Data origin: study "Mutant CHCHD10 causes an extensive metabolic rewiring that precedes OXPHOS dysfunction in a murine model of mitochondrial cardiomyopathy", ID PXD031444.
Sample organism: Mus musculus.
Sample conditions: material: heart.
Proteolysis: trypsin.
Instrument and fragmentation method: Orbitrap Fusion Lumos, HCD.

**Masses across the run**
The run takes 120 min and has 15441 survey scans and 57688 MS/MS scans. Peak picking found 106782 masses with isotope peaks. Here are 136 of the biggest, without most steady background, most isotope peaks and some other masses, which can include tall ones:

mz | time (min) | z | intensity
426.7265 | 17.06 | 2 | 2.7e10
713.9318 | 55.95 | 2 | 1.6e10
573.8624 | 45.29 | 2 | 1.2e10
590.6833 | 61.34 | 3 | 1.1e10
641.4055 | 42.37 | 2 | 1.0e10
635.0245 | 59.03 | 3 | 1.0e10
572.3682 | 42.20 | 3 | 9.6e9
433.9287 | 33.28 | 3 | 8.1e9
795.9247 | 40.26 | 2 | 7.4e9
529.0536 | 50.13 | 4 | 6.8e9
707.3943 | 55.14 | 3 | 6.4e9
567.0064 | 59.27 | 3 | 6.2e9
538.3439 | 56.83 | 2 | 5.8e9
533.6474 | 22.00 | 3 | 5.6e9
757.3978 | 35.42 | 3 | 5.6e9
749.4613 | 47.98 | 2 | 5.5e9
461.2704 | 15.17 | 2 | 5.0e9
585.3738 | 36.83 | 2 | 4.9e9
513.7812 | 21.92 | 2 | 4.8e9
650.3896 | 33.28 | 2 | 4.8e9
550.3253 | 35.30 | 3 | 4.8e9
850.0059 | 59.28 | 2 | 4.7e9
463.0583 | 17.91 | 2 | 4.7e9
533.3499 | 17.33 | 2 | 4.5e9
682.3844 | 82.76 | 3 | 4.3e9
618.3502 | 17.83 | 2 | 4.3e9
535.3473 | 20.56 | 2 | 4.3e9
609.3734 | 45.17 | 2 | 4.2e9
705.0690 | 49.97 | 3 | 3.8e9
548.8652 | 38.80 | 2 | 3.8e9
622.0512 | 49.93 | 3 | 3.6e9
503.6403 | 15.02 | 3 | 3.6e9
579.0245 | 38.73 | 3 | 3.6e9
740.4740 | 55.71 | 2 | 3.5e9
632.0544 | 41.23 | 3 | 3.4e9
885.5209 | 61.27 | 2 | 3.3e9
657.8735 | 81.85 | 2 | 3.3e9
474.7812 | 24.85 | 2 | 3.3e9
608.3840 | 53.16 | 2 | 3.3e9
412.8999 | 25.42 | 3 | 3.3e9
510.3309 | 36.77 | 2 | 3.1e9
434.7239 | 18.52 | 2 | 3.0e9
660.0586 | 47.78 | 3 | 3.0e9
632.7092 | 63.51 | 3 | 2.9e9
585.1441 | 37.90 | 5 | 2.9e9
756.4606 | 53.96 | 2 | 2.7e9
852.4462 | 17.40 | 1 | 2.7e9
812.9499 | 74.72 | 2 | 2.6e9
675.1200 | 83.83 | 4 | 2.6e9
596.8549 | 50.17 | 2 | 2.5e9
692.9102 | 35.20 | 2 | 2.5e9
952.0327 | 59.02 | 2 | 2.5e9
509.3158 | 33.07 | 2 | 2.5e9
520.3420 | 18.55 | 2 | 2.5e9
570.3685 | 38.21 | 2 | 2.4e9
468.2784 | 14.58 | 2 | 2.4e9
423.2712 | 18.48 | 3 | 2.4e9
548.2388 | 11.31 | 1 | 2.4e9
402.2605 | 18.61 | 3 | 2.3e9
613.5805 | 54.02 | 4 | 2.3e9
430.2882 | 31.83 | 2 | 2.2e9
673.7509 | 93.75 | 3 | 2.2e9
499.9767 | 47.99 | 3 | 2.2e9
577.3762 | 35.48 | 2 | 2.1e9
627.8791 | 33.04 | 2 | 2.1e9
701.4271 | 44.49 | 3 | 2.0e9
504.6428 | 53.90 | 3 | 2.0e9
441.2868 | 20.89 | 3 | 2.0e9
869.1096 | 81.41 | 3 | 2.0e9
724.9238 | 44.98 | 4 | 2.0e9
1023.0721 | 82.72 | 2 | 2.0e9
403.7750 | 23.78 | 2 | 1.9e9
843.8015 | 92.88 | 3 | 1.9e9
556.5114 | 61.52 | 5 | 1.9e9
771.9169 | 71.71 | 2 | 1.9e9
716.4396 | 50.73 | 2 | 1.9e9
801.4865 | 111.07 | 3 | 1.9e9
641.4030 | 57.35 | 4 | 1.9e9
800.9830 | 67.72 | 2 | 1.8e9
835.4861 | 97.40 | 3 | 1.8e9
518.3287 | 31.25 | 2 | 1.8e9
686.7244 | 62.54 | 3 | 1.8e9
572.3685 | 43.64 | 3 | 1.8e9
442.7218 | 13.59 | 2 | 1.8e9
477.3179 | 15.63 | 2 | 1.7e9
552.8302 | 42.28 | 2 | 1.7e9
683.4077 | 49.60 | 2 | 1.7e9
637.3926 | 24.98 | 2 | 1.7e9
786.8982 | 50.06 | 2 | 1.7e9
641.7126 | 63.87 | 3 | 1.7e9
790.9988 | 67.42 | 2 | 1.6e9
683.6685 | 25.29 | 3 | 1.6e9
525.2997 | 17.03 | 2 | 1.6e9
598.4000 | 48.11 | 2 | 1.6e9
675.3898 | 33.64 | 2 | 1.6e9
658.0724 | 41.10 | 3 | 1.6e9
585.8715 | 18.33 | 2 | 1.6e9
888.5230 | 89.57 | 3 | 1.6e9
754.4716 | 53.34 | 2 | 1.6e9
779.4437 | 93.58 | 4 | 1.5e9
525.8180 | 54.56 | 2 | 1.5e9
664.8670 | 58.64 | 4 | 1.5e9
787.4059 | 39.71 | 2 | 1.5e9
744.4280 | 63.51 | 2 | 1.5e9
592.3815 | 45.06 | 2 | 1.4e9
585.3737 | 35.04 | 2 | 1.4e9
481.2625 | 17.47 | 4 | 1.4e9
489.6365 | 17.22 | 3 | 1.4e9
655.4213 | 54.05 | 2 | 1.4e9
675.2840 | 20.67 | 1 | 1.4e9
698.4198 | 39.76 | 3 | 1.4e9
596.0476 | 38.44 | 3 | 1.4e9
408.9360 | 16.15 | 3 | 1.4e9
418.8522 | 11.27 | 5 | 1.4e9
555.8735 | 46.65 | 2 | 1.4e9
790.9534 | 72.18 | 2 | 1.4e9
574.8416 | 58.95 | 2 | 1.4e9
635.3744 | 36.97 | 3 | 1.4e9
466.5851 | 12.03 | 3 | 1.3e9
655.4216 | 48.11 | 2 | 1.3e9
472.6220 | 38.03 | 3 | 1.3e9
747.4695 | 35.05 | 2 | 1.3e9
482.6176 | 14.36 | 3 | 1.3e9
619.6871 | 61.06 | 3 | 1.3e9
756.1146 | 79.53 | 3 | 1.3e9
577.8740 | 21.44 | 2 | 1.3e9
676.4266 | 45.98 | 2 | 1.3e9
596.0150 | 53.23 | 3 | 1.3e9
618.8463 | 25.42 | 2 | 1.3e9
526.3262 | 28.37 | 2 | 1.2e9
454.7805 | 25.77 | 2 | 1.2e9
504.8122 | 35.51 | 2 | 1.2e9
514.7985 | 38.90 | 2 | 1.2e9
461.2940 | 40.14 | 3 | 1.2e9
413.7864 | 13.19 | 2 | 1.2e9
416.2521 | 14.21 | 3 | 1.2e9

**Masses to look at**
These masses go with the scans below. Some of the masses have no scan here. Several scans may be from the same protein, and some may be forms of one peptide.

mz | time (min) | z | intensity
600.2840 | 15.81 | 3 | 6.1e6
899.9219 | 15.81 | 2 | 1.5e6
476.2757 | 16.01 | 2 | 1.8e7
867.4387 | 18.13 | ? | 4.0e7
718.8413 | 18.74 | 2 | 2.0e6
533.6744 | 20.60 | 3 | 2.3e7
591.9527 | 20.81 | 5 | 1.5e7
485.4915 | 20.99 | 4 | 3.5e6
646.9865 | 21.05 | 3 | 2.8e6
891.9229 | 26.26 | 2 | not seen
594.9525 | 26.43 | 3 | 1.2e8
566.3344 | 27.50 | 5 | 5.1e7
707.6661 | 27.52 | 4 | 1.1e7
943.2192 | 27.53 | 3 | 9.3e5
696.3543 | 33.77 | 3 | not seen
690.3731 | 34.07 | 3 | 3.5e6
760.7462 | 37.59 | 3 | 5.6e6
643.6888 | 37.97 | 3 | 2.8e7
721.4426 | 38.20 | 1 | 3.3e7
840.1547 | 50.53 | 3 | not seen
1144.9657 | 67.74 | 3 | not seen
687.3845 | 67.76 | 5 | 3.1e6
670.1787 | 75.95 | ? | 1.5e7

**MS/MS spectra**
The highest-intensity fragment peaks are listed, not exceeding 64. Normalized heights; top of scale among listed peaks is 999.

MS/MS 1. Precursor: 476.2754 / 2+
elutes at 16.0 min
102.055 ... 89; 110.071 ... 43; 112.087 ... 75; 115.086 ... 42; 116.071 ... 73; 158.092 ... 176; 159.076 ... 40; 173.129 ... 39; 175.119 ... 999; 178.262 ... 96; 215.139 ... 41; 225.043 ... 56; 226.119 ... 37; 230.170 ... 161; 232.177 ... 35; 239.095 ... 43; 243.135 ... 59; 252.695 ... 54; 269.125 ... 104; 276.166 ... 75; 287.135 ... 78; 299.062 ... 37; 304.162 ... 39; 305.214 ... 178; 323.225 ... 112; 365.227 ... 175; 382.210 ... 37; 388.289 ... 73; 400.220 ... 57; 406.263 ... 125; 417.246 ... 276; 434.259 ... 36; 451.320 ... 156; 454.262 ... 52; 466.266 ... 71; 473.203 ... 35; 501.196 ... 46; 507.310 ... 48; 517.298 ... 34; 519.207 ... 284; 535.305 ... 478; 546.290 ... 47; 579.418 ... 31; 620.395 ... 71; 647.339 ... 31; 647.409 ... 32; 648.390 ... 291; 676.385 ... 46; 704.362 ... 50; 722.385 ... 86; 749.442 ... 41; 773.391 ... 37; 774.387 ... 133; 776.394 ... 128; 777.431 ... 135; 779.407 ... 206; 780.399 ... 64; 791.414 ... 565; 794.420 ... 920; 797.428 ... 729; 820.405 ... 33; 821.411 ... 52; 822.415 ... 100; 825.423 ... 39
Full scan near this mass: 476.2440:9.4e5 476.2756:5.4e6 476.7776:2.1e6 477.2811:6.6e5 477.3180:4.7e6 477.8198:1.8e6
Fragment ions: no assignments
Interpretation: none found

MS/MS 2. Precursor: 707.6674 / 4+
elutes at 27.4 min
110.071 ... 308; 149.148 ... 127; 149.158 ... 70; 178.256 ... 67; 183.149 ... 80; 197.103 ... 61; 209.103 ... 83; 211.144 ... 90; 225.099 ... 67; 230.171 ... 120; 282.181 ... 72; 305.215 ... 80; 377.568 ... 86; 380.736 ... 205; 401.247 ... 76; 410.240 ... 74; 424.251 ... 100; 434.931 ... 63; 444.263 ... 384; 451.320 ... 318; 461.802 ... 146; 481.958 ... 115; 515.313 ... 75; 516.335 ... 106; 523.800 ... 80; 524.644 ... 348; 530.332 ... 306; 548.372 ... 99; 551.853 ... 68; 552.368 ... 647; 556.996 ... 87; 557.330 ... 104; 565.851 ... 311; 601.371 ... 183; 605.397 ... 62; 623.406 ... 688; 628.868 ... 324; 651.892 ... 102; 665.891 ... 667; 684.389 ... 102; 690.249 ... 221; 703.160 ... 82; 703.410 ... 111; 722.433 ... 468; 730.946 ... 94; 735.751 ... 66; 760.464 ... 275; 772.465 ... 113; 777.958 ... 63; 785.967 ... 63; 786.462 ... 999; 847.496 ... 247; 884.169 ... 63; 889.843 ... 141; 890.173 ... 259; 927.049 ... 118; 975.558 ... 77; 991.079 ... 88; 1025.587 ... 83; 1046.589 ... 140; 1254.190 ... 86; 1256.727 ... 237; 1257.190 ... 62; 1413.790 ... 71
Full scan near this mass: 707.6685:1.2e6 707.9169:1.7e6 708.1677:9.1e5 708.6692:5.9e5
Fragment ions: 110.071 (H immonium), 183.149 (int PL-CO), 197.103 (int SH-CO), 209.103 (int HA), 211.144 (int PL), 225.099 (int SH), 282.181 (int PLA), 305.215 (whole tag), 377.568 (b5+++), 380.736 (y4++), 401.247 (b6+++), 410.240 (int QPLA), 424.251 (y5++), 444.263 (b7+++), 451.320 (y1), 461.802 (b3++), 481.958 (b8+++), 523.800 (y7++), 524.644 (b9+++), 530.332 (b4++), 552.368 (y2), 556.996 (b10+++), 557.330 (b10+++ iso1), 565.851 (b5++), 601.371 (b6++), 605.397 (y3-H2O), 623.406 (y3), 628.868 (y9++), 665.891 (b7++), 684.389 (y10-NH3++), 703.160 (prec-H2O++++), 703.410 (prec-NH3++++), 722.433 (b8++), 735.751 (b15+++), 760.464 (y4), 786.462 (b9++), 847.496 (y5), 927.049 (b12++), 975.558 (y6), 991.079 (b13++), 1025.587 (b14-H2O++), 1046.589 (y7), 1256.727 (y9)
Interpretation: [TMTpro]-K[TMTpro]GQHAAEIQPLAQSHATK[TMTpro] (99%)
Source protein: Myoglobin (Mb, P04247)

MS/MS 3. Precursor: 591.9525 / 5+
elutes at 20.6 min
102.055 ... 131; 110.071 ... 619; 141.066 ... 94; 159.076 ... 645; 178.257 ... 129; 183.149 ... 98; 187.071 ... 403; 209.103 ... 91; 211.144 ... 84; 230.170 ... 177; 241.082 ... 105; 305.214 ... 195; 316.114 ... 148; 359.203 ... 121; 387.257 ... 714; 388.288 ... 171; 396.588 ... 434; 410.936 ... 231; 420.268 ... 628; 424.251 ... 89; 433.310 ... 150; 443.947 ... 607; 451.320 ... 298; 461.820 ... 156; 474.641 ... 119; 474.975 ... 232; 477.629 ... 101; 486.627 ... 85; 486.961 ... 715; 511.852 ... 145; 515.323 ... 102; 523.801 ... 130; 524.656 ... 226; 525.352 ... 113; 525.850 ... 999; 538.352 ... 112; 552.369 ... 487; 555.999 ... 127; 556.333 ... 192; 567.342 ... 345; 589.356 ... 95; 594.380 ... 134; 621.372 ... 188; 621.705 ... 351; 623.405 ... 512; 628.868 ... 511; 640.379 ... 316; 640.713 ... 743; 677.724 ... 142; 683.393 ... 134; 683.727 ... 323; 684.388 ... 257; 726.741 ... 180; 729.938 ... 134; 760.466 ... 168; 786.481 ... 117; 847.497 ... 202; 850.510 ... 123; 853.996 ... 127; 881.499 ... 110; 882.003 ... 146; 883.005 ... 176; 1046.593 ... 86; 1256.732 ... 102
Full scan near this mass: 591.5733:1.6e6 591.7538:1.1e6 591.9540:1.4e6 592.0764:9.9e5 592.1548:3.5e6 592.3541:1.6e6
Against scan 2, this peptide measures about 128.09 Da heavier. The peaks in common include that scan's y3, y4, y5, y5++, y7, y7++, y9 and y9++. Moved by the same mass, divided by the ion's charge: scan 2's b3++ to 525.850 (b4++ here), b4++ to 594.380 (b5++ here), b5+++ to 420.268 (b6+++ here), b6+++ to 443.947 (b7+++ here), b7++ to 729.938 (b8++ here).
Fragment ions: 102.055 (E immonium), 110.071 (H immonium), 183.149 (int PL-CO), 209.103 (int HA), 211.144 (int PL), 305.214 (whole tag), 396.588 (b5+++), 420.268 (b6+++), 424.251 (y5++), 433.310 (b1), 443.947 (b7+++), 451.320 (y1), 461.820 (b3++), 486.961 (b8+++), 523.801 (y7++), 524.656 (b9+++), 525.850 (b4++), 552.369 (y2), 567.342 (b10+++), 594.380 (b5++), 623.405 (y3), 628.868 (y9++), 684.388 (y10-NH3++), 729.938 (b8++), 760.466 (y4), 786.481 (b9++), 847.497 (y5), 850.510 (b10++), 1046.593 (y7), 1256.732 (y9)
Interpretation: [TMTpro]-KK[TMTpro]GQHAAEIQPLAQSHATK[TMTpro] (85%); or K[TMTpro]K[TMTpro]GQHAAEIQPLAQSHATK[TMTpro] (15%)
Source protein: Myoglobin (Mb, P04247)

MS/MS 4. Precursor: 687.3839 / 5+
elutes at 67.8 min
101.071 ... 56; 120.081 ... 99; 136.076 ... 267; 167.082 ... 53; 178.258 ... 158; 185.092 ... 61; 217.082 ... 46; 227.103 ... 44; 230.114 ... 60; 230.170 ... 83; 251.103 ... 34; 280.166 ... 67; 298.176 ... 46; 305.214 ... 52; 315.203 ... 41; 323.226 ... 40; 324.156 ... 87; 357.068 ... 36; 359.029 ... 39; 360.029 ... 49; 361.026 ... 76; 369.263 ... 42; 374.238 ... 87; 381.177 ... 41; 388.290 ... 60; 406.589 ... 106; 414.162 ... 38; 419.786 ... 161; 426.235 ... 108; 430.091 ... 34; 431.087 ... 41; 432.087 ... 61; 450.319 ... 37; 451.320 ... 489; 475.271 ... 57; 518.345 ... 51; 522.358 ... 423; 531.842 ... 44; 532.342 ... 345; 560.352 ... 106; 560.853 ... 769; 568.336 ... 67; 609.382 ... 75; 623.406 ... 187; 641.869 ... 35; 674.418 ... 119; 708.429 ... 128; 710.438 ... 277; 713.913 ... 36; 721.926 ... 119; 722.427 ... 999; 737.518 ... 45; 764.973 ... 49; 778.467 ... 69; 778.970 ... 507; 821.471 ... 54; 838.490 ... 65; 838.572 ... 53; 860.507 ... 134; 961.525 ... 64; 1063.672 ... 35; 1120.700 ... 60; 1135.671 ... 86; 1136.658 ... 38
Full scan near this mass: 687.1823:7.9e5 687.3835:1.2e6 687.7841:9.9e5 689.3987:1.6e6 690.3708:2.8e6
Fragment ions: 101.071 (Q immonium), 120.081 (F immonium), 136.076 (Y immonium), 167.082 (int PS-H2O), 185.092 (int PS), 217.082 (int DT), 227.103 (int PE), 230.114 (int TQ), 251.103 (int YS), 280.166 (int PSL-H2O), 298.176 (int PSL), 305.214 (whole tag), 324.156 (int PPE), 369.263 (b1++), 381.177 (int GPPE), 419.786 (b2++), 426.235 (int PSLQ), 451.320 (y1), 522.358 (y2), 532.342 (b4++), 560.853 (b5++), 568.336 (y8++), 609.382 (b6++), 623.406 (y3), 641.869 (y9++), 710.438 (y4), 713.913 (b8-NH3++), 722.427 (b8++), 737.518 (b1), 778.970 (b9++), 821.471 (y5-NH3), 838.490 (y5), 838.572 (b2), 860.507 (b10++), 961.525 (b12++), 1063.672 (b4), 1120.700 (b5), 1135.671 (y8)
Interpretation: [TMTpro]-K[TMTpro]TPQGPPEIYSDTQFPSLQSTAK[TMTpro] (99%)
Source protein: Protein CDV3 (Cdv3, Q4VAA2)

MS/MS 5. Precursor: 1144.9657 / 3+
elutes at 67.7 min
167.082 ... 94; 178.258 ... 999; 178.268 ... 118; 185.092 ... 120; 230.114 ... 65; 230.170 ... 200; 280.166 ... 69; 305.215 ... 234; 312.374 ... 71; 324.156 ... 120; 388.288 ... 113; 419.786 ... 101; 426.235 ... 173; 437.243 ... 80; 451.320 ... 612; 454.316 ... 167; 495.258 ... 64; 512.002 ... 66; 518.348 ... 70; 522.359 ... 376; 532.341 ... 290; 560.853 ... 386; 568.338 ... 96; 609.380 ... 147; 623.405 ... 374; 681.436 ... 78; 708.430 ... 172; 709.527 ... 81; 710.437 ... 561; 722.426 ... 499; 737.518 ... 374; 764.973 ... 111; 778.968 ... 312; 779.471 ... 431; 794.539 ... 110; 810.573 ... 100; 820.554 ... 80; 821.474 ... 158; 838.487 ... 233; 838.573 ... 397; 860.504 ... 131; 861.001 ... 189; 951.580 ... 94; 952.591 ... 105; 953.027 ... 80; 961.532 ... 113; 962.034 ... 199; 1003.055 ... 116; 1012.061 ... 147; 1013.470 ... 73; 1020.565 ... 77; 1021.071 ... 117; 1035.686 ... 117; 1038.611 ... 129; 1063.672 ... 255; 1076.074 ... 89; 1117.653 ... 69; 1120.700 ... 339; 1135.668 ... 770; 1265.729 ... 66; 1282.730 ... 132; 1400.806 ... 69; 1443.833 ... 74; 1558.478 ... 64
Same neutral mass as scan 4, in a different charge state and at about the same time. Recurring here: scan 4's b12++, y1, y2, y3, y4, y5, y8 and y8++.
Fragment ions: 167.082 (int PS-H2O), 185.092 (int PS), 230.114 (int TQ), 305.215 (whole tag), 324.156 (int PPE), 419.786 (b2++), 426.235 (int PSLQ), 437.243 (int PPEI), 451.320 (y1), 522.359 (y2), 532.341 (b4++), 560.853 (b5++), 568.338 (y8++), 609.380 (b6++), 623.405 (y3), 709.527 (a1), 710.437 (y4), 722.426 (b8++), 737.518 (b1), 778.968 (b9++), 779.471 (b9++ iso1), 810.573 (a2), 820.554 (b2-H2O), 821.474 (y5-NH3), 838.487 (y5), 838.573 (b2), 860.504 (b10++), 861.001 (b10++ iso1), 951.580 (y6), 952.591 (y6 iso1), 953.027 (b12-NH3++), 961.532 (b12++), 962.034 (b12++ iso1), 1003.055 (b13-H2O++), 1012.061 (b13++), 1035.686 (a4), 1038.611 (y7), 1063.672 (b4), 1076.074 (b14++), 1117.653 (y8-H2O), 1120.700 (b5), 1135.668 (y8), 1282.730 (y9), 1443.833 (b8)
Interpretation: [TMTpro]-K[TMTpro]TPQGPPEIYSDTQFPSLQSTAK[TMTpro] (99%)
Source protein: Protein CDV3 (Cdv3, Q4VAA2)

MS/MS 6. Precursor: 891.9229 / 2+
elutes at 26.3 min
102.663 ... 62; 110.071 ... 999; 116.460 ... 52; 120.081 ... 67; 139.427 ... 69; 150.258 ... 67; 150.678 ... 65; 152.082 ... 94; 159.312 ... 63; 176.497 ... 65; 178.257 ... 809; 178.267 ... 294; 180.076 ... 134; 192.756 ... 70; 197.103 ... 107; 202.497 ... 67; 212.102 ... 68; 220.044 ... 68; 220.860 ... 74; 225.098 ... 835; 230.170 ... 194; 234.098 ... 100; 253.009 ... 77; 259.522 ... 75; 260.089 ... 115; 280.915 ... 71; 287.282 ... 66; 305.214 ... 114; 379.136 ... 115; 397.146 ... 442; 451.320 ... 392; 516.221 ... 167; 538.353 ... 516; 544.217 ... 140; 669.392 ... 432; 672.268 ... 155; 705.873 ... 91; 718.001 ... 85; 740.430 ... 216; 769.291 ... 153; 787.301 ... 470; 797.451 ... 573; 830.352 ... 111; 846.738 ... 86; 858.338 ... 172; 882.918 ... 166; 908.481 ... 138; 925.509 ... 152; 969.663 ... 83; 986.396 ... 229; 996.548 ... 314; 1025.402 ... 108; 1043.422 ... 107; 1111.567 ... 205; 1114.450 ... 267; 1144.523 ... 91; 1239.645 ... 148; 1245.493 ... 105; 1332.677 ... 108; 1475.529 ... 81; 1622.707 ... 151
Fragment ions: 110.071 (H immonium), 120.081 (F immonium), 197.103 (a2), 225.098 (b2), 260.089 (int SGD), 305.214 (whole tag), 379.136 (b4-H2O), 397.146 (b4), 451.320 (y1), 516.221 (a5), 538.353 (y2), 544.217 (b5), 669.392 (y3), 672.268 (b7), 740.430 (y4), 769.291 (b8-H2O), 787.301 (b8), 797.451 (y5), 858.338 (b9), 882.918 (prec-H2O++), 908.481 (y6-NH3), 925.509 (y6), 986.396 (b10), 996.548 (y7), 1025.402 (b11-H2O), 1043.422 (b11), 1111.567 (y8), 1114.450 (b12), 1245.493 (b13)
Interpretation: HSGDFGADAQGAMSK[TMTpro] (99%)
Source protein: Myoglobin (Mb, P04247)

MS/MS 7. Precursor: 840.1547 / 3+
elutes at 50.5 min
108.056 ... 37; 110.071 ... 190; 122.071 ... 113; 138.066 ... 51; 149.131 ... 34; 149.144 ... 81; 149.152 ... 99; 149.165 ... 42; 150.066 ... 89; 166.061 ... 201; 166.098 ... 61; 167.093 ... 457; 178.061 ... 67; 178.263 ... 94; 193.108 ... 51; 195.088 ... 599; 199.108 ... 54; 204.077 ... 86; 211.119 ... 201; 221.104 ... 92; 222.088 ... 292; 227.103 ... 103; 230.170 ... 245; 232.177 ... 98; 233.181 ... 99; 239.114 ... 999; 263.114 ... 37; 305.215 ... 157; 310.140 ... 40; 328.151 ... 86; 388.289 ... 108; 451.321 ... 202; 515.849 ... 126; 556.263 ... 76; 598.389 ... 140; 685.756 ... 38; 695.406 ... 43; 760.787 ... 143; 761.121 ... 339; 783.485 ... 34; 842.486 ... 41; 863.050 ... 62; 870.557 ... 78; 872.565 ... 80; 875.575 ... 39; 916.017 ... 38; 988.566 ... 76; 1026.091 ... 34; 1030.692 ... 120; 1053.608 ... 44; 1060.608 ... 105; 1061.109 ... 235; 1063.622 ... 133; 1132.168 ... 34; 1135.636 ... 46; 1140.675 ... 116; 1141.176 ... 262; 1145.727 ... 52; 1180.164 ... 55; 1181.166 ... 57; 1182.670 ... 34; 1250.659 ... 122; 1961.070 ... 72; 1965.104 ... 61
Fragment ions: 110.071 (H immonium), 211.119 (a2), 221.104 (b2-H2O), 239.114 (b2), 305.215 (whole tag), 310.140 (int PET-H2O), 328.151 (int PET), 451.321 (y1), 515.849 (y3++), 556.263 (int PETLD), 598.389 (y2), 695.406 (int DK[TMTpro]F), 760.787 (y11+++), 761.121 (y11+++ iso1), 863.050 (y6++), 988.566 (int PETLDK[TMTpro]), 1030.692 (y3), 1132.168 (y11-NH3++), 1140.675 (y11++), 1141.176 (y11++ iso1), 1145.727 (y4)
Interpretation: THPETLDK[TMTpro]FDK[TMTpro]FK[TMTpro] (99%)
Source protein: Myoglobin (Mb, P04247)

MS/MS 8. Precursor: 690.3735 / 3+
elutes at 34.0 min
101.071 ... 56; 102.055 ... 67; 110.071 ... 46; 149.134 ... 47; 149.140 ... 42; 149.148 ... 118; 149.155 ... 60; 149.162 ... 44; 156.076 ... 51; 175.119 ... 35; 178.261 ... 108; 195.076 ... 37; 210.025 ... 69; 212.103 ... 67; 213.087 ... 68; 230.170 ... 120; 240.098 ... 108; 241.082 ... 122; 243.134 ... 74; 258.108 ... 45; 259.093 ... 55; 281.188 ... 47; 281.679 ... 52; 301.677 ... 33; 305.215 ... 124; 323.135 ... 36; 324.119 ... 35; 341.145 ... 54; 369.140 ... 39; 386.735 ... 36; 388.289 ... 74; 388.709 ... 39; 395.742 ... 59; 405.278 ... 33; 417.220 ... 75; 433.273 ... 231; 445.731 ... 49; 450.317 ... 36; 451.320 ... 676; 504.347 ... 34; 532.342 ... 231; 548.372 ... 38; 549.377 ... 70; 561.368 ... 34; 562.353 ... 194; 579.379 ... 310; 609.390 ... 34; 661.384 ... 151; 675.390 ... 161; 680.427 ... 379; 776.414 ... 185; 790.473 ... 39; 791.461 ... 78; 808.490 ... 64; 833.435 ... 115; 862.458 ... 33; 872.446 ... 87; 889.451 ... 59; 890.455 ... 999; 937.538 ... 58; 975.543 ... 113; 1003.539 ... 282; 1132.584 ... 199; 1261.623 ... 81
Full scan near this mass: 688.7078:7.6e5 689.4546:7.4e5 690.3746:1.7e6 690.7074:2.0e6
Fragment ions: 101.071 (Q immonium), 102.055 (E immonium), 240.098 (int EQ-H2O), 241.082 (int EE-H2O), 243.134 (int LE), 258.108 (int EQ), 259.093 (int EE), 281.679 (y2-NH3++), 305.215 (whole tag), 395.742 (y4-H2O++), 405.278 (a1), 433.273 (b1), 451.320 (y1), 504.347 (a2), 532.342 (b2), 561.368 (y2-H2O), 562.353 (y2-NH3), 579.379 (y2), 661.384 (b3), 680.427 (y3), 776.414 (b4), 790.473 (y4-H2O), 791.461 (y4-NH3), 808.490 (y4), 833.435 (b5), 862.458 (a6), 872.446 (b6-H2O), 890.455 (b6), 975.543 (a7), 1003.539 (b7), 1132.584 (b8), 1261.623 (b9)
Interpretation: [TMTpro]-QVEDGGLEEQTQK[TMTpro] (99%)
Source protein: MICAL-like protein 1 (Micall1, Q8BGT6)

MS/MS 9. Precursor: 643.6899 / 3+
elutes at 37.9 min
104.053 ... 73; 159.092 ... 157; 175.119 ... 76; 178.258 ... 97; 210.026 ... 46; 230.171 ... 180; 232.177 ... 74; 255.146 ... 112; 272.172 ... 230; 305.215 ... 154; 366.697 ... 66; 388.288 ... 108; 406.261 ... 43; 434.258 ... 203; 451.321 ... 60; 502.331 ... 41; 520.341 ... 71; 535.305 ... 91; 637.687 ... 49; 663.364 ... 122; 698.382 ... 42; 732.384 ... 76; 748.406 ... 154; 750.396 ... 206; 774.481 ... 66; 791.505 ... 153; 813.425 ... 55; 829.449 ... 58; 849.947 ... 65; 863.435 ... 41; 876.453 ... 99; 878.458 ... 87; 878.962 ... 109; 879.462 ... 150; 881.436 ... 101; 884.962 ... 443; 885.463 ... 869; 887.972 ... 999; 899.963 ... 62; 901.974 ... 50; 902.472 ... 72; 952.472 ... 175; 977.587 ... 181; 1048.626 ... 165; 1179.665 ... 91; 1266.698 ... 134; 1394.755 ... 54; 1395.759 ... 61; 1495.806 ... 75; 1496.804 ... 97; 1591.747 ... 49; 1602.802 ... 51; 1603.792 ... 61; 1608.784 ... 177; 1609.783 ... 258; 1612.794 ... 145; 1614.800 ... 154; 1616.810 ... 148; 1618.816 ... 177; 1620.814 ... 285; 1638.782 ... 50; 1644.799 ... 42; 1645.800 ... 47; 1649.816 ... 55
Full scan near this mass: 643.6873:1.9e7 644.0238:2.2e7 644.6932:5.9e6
Fragment ions: 104.053 (M immonium), 159.092 (W immonium), 175.119 (y1), 255.146 (y2-NH3), 272.172 (y2), 305.215 (whole tag), 406.261 (a1), 434.258 (b1), 535.305 (b2), 637.687 (prec-H2O+++), 663.364 (b3), 732.384 (b4-H2O), 748.406 (y10++), 750.396 (b4), 774.481 (y4-NH3), 791.505 (y4), 829.449 (b9++), 863.435 (b5-H2O), 881.436 (b5), 952.472 (b6), 977.587 (y5), 1048.626 (y6), 1179.665 (y7), 1266.698 (y8), 1394.755 (y9), 1395.759 (y9 iso1), 1495.806 (y10), 1496.804 (y10 iso1)
Interpretation: [TMTpro]-ETQSMAWSK[TMTpro]PR (99%)
Source protein: Mitochondrial import inner membrane translocase subunit TIM23 (Timm23, Q9CXU4)

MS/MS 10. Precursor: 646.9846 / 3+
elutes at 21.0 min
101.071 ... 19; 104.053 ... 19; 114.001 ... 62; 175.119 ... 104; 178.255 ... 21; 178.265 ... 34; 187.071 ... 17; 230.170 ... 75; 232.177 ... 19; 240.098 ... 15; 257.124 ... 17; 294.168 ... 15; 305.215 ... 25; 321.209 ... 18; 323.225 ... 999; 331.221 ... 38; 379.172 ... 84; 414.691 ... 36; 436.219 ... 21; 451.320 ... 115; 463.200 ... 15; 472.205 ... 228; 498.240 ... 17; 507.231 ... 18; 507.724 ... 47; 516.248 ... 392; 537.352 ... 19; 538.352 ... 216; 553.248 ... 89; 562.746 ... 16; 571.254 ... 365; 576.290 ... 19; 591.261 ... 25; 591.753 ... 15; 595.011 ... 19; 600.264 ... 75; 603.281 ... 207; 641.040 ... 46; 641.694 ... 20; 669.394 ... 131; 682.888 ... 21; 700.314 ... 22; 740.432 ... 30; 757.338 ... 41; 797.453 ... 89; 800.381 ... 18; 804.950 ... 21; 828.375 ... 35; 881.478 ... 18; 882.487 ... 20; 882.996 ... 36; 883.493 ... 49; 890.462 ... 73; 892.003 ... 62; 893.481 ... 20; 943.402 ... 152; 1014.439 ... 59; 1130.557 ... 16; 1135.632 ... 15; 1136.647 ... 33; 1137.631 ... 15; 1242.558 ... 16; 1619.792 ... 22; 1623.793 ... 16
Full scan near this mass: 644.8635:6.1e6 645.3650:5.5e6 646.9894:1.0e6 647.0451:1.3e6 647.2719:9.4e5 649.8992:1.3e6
Compared with scan 6, this peptide measures about 156.10 Da heavier. Recurring here: scan 6's y1, y2, y3, y4 and y5. Shifted by that mass: that scan's b4 to 553.248 (b5 here), b5 to 700.314 (b6 here), b7 to 828.375 (b8 here), b8 to 943.402 (b9 here), b9 to 1014.439 (b10 here).
Fragment ions: 101.071 (Q immonium), 104.053 (M immonium), 257.124 (int AQG), 294.168 (b2), 305.215 (whole tag), 379.172 (b7++), 414.691 (b8++), 451.320 (y1), 463.200 (b9-H2O++), 472.205 (b9++), 507.724 (b10++), 538.352 (y2), 553.248 (b5), 562.746 (b11-H2O++), 591.261 (b12-H2O++), 591.753 (b12-NH3++), 600.264 (b12++), 669.394 (y3), 700.314 (b6), 740.432 (y4), 757.338 (b7), 797.453 (y5), 800.381 (a8), 828.375 (b8), 943.402 (b9), 1014.439 (b10)
Interpretation: RHSGDFGADAQGAMSK[TMTpro] (99%)
Source protein: Myoglobin (Mb, P04247)

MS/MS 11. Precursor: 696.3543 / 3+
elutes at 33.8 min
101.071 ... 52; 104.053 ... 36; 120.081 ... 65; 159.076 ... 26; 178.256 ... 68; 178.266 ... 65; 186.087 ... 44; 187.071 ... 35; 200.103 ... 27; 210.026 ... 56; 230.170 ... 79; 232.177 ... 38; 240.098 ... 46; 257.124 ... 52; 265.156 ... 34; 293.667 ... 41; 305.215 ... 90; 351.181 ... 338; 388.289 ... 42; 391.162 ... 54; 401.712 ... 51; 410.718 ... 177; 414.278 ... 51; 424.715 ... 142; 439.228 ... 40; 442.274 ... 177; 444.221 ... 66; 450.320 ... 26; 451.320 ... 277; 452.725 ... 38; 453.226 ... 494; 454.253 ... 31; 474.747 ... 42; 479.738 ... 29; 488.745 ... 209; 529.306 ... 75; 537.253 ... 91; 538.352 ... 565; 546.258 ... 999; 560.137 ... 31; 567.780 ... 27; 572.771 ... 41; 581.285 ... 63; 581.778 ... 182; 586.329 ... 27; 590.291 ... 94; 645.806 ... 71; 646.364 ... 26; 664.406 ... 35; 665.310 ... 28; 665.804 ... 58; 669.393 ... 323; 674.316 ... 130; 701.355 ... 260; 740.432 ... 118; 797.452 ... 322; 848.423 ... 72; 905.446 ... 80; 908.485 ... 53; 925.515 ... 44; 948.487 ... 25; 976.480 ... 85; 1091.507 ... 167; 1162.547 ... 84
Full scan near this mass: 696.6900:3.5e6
Compared with scan 6, the neutral mass is about 304.21 Da heavier. Recurring here: scan 6's y1, y2, y3, y4, y5 and y6. Moved by the same mass: that scan's b2 to 529.306, b4 to 701.355, b5 to 848.423, b7 to 976.480, b8 to 1091.507.
Fragment ions: 101.071 (Q immonium), 104.053 (M immonium), 120.081 (F immonium), 159.076 (int AD-CO), 186.087 (int QG), 187.071 (int AD), 200.103 (int AQ), 257.124 (int AQG), 265.156 (b2++), 293.667 (b3++), 305.215 (whole tag), 351.181 (b4++), 391.162 (int DFGA), 414.278 (a1), 424.715 (b5++), 442.274 (b1), 444.221 (b6-H2O++), 451.320 (y1), 453.226 (b6++), 454.253 (y6-H2O++), 479.738 (b7-H2O++), 488.745 (b7++), 529.306 (b2), 537.253 (b8-H2O++), 538.352 (y2), 546.258 (b8++), 572.771 (b9-H2O++), 581.778 (b9++), 586.329 (b3), 645.806 (b10++), 665.310 (b11-H2O++), 665.804 (b11-NH3++), 669.393 (y3), 674.316 (b11++), 701.355 (b4), 740.432 (y4), 797.452 (y5), 848.423 (b5), 905.446 (b6), 908.485 (y6-NH3), 925.515 (y6), 948.487 (a7), 976.480 (b7), 1091.507 (b8), 1162.547 (b9)
Interpretation: [TMTpro]-HSGDFGADAQGAMSK[TMTpro] (99%)
Source protein: Myoglobin (Mb, P04247)

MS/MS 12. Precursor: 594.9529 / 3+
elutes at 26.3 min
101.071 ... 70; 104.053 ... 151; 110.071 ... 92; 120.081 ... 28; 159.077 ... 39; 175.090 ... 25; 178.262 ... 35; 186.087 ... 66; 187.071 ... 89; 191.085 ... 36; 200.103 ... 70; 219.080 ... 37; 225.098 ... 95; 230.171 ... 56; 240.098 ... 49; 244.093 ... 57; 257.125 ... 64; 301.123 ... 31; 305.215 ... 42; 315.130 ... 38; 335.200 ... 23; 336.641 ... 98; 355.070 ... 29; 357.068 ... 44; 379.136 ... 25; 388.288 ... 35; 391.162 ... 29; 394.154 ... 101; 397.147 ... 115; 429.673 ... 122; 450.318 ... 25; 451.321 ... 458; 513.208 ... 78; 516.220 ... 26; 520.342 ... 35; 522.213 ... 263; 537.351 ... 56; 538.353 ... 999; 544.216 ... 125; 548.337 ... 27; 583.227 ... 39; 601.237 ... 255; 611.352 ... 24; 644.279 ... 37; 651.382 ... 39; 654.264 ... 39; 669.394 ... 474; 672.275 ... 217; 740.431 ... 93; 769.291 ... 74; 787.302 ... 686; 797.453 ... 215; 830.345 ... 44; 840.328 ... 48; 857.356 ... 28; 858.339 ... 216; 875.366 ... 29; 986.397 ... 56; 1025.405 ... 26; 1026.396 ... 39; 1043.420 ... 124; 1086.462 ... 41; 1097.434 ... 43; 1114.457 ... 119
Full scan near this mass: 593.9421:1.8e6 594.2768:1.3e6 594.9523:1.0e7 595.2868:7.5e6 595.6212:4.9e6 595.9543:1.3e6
The same neutral mass as scan 6, in a different charge state and at about the same time. Recurring here: scan 6's b10, b11, b12, y1, y2, y3, y4 and y5.
Fragment ions: 101.071 (Q immonium), 104.053 (M immonium), 110.071 (H immonium), 120.081 (F immonium), 159.077 (int AD-CO), 186.087 (int QG), 187.071 (int AD), 191.085 (int MS-CO), 200.103 (int AQ), 219.080 (int MS), 225.098 (b2), 244.093 (int GAD), 257.125 (int AQG), 301.123 (b6++), 305.215 (whole tag), 315.130 (int DAQ), 335.200 (y3++), 336.641 (b7++), 379.136 (b4-H2O), 391.162 (int DFGA), 394.154 (b8++), 397.147 (b4), 429.673 (b9++), 451.321 (y1), 513.208 (b11-H2O++), 516.220 (a5), 520.342 (y2-H2O), 522.213 (b11++), 538.353 (y2), 544.216 (b5), 583.227 (b6-H2O), 601.237 (b6), 644.279 (a7), 651.382 (y3-H2O), 654.264 (b7-H2O), 669.394 (y3), 672.275 (b7), 740.431 (y4), 769.291 (b8-H2O), 787.302 (b8), 797.453 (y5), 830.345 (a9), 840.328 (b9-H2O), 858.339 (b9), 986.397 (b10), 1025.405 (b11-H2O), 1026.396 (b11-NH3), 1043.420 (b11), 1086.462 (a12), 1097.434 (b12-NH3), 1114.457 (b12)
Interpretation: HSGDFGADAQGAMSK[TMTpro] (99%)
Source protein: Myoglobin (Mb, P04247)

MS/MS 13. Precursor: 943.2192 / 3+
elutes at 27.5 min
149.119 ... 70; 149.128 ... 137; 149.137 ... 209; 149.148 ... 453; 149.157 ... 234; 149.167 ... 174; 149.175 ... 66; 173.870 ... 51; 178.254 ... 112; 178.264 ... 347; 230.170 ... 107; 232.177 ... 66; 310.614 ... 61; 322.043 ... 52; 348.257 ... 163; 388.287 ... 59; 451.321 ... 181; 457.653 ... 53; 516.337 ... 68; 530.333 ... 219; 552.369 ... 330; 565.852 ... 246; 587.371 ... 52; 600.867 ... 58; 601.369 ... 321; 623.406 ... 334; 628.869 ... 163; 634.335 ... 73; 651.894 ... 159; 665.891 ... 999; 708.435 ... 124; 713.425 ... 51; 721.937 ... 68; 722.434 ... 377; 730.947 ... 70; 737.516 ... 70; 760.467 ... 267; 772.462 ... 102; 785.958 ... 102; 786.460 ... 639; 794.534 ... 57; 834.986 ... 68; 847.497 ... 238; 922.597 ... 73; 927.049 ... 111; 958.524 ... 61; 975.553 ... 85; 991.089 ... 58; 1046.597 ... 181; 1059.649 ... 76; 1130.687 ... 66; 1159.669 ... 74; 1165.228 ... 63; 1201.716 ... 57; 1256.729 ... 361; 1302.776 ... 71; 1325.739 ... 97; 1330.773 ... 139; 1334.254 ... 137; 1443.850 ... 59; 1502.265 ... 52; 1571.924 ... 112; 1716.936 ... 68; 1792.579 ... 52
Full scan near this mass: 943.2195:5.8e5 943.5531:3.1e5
The same neutral mass as scan 2, at another charge and at about the same time. Shared peaks include scan 2's y2, y3, y4, y5, y6, y7, y9 and y9++.
Fragment ions: 451.321 (y1), 530.333 (b4++), 552.369 (y2), 565.852 (b5++), 601.369 (b6++), 623.406 (y3), 628.869 (y9++), 634.335 (int PLAQSH), 665.891 (b7++), 713.425 (b8-H2O++), 722.434 (b8++), 737.516 (b1), 760.467 (y4), 786.460 (b9++), 794.534 (b2), 834.986 (b10++), 847.497 (y5), 922.597 (b3), 927.049 (b12++), 958.524 (y6-NH3), 975.553 (y6), 991.089 (b13++), 1046.597 (y7), 1059.649 (b4), 1130.687 (b5), 1159.669 (y8), 1201.716 (b6), 1256.729 (y9), 1302.776 (a7), 1330.773 (b7), 1443.850 (b8), 1571.924 (b9)
Interpretation: [TMTpro]-K[TMTpro]GQHAAEIQPLAQSHATK[TMTpro] (99%)
Source protein: Myoglobin (Mb, P04247)

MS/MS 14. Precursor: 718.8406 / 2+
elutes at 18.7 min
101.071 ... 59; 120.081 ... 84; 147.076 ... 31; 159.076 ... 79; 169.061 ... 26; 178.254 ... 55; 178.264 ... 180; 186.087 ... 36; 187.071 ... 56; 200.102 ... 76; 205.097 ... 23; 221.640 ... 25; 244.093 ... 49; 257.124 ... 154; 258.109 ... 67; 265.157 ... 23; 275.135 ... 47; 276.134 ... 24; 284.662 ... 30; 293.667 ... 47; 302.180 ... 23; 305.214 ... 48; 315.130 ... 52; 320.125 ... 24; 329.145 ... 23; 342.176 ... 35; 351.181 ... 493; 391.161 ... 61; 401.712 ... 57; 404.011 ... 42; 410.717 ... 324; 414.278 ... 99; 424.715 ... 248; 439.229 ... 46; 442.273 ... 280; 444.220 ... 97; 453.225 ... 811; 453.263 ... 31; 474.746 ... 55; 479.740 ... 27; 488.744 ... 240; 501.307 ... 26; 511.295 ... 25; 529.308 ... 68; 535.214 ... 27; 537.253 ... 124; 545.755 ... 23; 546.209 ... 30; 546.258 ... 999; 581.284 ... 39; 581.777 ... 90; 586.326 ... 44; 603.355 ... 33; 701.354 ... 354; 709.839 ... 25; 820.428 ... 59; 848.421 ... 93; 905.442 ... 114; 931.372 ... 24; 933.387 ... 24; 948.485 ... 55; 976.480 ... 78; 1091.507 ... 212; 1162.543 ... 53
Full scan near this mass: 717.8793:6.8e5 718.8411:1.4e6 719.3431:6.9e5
Relative to scan 11, this peptide measures about 650.37 Da lighter. Recurring here: that scan's b6, b6++, b7, b7++, b8, b8++, b9 and b9++. Shifted by that mass: that scan's y5 to 147.076 (y2 here), y6 to 275.135 (y3 here).
Fragment ions: 101.071 (Q immonium), 120.081 (F immonium), 147.076 (y2), 159.076 (int AD-CO), 186.087 (int QG), 187.071 (int AD), 200.102 (int AQ), 205.097 (int FG), 244.093 (int GAD), 257.124 (y3-H2O), 258.109 (y3-NH3), 275.135 (y3), 276.134 (int FGA), 305.214 (whole tag), 315.130 (int DAQ), 320.125 (int GDF), 329.145 (y4-NH3), 391.161 (int DFGA), 414.278 (a1), 442.273 (b1), 444.220 (b6-H2O++), 453.225 (b6++), 479.740 (b7-H2O++), 488.744 (b7++), 501.307 (a2), 511.295 (b2-H2O), 529.308 (b2), 537.253 (b8-H2O++), 546.258 (b8++), 581.777 (b9++), 586.326 (b3), 701.354 (b4), 709.839 (prec-H2O++), 820.428 (a5), 848.421 (b5), 905.442 (b6), 948.485 (a7), 976.480 (b7), 1091.507 (b8), 1162.543 (b9)
Interpretation: [TMTpro]-HSGDFGADAQGA (99%)
Source protein: Myoglobin (Mb, P04247)

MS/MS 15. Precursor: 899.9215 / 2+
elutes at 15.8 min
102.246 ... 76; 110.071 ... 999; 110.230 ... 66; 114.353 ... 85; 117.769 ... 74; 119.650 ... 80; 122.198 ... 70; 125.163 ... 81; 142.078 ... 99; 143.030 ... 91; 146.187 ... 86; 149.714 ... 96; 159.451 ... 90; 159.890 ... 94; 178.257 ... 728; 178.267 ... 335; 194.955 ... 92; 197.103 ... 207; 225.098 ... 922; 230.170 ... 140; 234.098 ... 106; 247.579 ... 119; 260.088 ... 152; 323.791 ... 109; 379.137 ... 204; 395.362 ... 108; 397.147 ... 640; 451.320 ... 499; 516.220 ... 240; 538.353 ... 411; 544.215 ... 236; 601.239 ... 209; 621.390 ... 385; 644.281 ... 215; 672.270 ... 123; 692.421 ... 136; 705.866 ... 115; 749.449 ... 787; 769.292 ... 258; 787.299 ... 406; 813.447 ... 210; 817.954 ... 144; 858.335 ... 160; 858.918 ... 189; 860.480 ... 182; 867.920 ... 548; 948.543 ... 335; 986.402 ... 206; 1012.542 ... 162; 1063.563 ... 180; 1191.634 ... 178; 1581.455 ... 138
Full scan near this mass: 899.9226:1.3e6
Against scan 12, this peptide measures about 15.99 Da heavier. Recurring here: that scan's b5, b6, b7, b8, b9, b10, y1 and y2. Shifted by that mass: that scan's y5 to 813.447.
Fragment ions: 110.071 (H immonium), 197.103 (a2), 225.098 (b2), 260.088 (int SGD), 379.137 (b4-H2O), 397.147 (b4), 451.320 (y1), 516.220 (a5), 538.353 (y2), 544.215 (b5), 601.239 (b6), 621.390 (y3-CH4SO), 644.281 (a7), 672.270 (b7), 749.449 (y5-CH4SO), 769.292 (b8-H2O), 787.299 (b8), 813.447 (y5), 858.335 (b9), 867.920 (prec-CH4SO++), 948.543 (y7-CH4SO), 986.402 (b10), 1012.542 (y7), 1063.563 (y8-CH4SO), 1191.634 (y10-CH4SO)
Interpretation: HSGDFGADAQGAM[Oxidation]SK[TMTpro] (99%)
Source protein: Myoglobin (Mb, P04247)

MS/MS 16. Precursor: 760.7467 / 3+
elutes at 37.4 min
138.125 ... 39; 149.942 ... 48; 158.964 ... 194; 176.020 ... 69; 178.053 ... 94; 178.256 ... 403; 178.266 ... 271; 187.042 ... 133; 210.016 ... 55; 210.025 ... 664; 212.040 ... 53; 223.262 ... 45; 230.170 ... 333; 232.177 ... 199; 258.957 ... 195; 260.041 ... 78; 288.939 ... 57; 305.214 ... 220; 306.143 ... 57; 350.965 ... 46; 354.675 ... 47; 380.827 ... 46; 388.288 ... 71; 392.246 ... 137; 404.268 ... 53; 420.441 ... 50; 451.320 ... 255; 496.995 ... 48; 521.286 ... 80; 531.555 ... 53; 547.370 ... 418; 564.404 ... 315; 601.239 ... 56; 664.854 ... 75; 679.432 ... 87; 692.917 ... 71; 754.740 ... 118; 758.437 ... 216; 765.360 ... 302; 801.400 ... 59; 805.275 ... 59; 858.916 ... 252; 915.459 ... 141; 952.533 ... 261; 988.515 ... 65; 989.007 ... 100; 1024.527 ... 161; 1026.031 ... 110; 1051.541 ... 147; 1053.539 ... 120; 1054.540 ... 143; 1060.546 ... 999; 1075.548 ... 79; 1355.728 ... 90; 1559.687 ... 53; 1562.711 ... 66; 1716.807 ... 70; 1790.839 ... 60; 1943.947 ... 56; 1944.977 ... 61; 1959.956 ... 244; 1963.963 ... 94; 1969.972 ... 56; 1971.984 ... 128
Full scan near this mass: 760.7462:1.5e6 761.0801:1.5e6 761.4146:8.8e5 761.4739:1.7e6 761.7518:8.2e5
Fragment ions: 305.214 (whole tag), 392.246 (b1), 451.320 (y1), 521.286 (b2), 547.370 (y2-NH3), 564.404 (y2), 664.854 (b6++), 679.432 (y3), 692.917 (y7++), 754.740 (prec-H2O+++), 758.437 (y8++), 765.360 (b4), 801.400 (b9++), 858.916 (b10++), 915.459 (b11++), 952.533 (y6), 1716.807 (b10)
Interpretation: [TMTpro]-SEEDMK[TMTpro]GSEDLK[TMTpro] (99%)
Source protein: Myoglobin (Mb, P04247)

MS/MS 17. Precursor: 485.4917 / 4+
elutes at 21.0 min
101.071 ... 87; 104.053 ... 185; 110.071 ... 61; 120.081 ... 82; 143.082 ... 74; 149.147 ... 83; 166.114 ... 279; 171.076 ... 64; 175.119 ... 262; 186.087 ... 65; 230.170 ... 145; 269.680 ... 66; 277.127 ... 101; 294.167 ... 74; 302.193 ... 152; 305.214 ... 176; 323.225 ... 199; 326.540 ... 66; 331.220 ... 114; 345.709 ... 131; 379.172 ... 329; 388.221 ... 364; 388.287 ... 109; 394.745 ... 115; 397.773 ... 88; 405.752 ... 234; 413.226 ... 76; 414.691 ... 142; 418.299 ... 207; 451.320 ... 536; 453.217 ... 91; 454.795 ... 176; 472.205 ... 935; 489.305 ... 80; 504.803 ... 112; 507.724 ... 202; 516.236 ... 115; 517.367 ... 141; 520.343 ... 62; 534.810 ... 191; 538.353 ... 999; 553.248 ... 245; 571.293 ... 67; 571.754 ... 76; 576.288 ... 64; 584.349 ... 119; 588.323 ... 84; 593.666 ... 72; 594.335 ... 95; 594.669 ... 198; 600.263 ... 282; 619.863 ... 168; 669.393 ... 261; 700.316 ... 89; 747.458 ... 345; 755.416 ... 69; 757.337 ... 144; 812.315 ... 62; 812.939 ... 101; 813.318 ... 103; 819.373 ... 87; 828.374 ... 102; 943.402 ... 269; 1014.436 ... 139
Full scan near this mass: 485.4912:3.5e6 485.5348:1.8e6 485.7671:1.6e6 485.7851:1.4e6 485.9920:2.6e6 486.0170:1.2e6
Same neutral mass as scan 10, at another charge and at about the same time. Recurring here: that scan's b9, b9++, b10, b10++, b12++, y1, y2 and y3.
Fragment ions: 101.071 (Q immonium), 104.053 (M immonium), 110.071 (H immonium), 120.081 (F immonium), 186.087 (int QG), 269.680 (y2++), 277.127 (b5++), 294.167 (b2), 305.214 (whole tag), 379.172 (b7++), 414.691 (b8++), 451.320 (y1), 472.205 (b9++), 507.724 (b10++), 520.343 (y2-H2O), 538.353 (y2), 553.248 (b5), 571.754 (b11++), 600.263 (b12++), 669.393 (y3), 700.316 (b6), 757.337 (b7), 828.374 (b8), 943.402 (b9), 1014.436 (b10)
Interpretation: RHSGDFGADAQGAMSK[TMTpro] (99%)
Source protein: Myoglobin (Mb, P04247)

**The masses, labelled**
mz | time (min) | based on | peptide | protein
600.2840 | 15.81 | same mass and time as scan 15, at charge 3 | HSGDFGADAQGAM[Oxidation]SK[TMTpro] | Mb
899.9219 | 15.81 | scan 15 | HSGDFGADAQGAM[Oxidation]SK[TMTpro] | Mb
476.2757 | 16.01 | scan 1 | unassigned | -
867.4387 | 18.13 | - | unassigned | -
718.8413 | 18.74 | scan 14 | [TMTpro]-HSGDFGADAQGA | Mb
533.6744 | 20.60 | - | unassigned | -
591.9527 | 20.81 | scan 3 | [TMTpro]-KK[TMTpro]GQHAAEIQPLAQSHATK[TMTpro] (site uncertain) | Mb
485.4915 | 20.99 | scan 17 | RHSGDFGADAQGAMSK[TMTpro] | Mb
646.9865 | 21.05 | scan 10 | RHSGDFGADAQGAMSK[TMTpro] | Mb
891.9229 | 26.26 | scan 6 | HSGDFGADAQGAMSK[TMTpro] | Mb
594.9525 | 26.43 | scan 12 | HSGDFGADAQGAMSK[TMTpro] | Mb
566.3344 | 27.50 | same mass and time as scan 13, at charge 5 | [TMTpro]-K[TMTpro]GQHAAEIQPLAQSHATK[TMTpro] | Mb
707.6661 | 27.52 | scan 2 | [TMTpro]-K[TMTpro]GQHAAEIQPLAQSHATK[TMTpro] | Mb
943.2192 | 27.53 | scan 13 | [TMTpro]-K[TMTpro]GQHAAEIQPLAQSHATK[TMTpro] | Mb
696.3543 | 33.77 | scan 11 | [TMTpro]-HSGDFGADAQGAMSK[TMTpro] | Mb
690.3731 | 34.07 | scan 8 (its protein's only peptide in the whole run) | [TMTpro]-QVEDGGLEEQTQK[TMTpro] | Micall1 (rests on one peptide)
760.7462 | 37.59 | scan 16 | [TMTpro]-SEEDMK[TMTpro]GSEDLK[TMTpro] | Mb
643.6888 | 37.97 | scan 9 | [TMTpro]-ETQSMAWSK[TMTpro]PR | Timm23
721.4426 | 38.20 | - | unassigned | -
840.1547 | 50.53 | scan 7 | THPETLDK[TMTpro]FDK[TMTpro]FK[TMTpro] | Mb
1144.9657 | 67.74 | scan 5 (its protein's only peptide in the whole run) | [TMTpro]-K[TMTpro]TPQGPPEIYSDTQFPSLQSTAK[TMTpro] | Cdv3 (rests on one peptide)
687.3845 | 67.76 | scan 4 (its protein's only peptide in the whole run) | [TMTpro]-K[TMTpro]TPQGPPEIYSDTQFPSLQSTAK[TMTpro] | Cdv3 (rests on one peptide)
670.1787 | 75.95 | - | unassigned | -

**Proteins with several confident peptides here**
- Scans 2, 3, 6, 7, 10, 11, 12, 13, 14, 15, 16 and 17: 7 peptides of Myoglobin (Mb, P04247). These scans cover residues 36-48, 52-63, 79-97 and 119-134 of its 154 residues.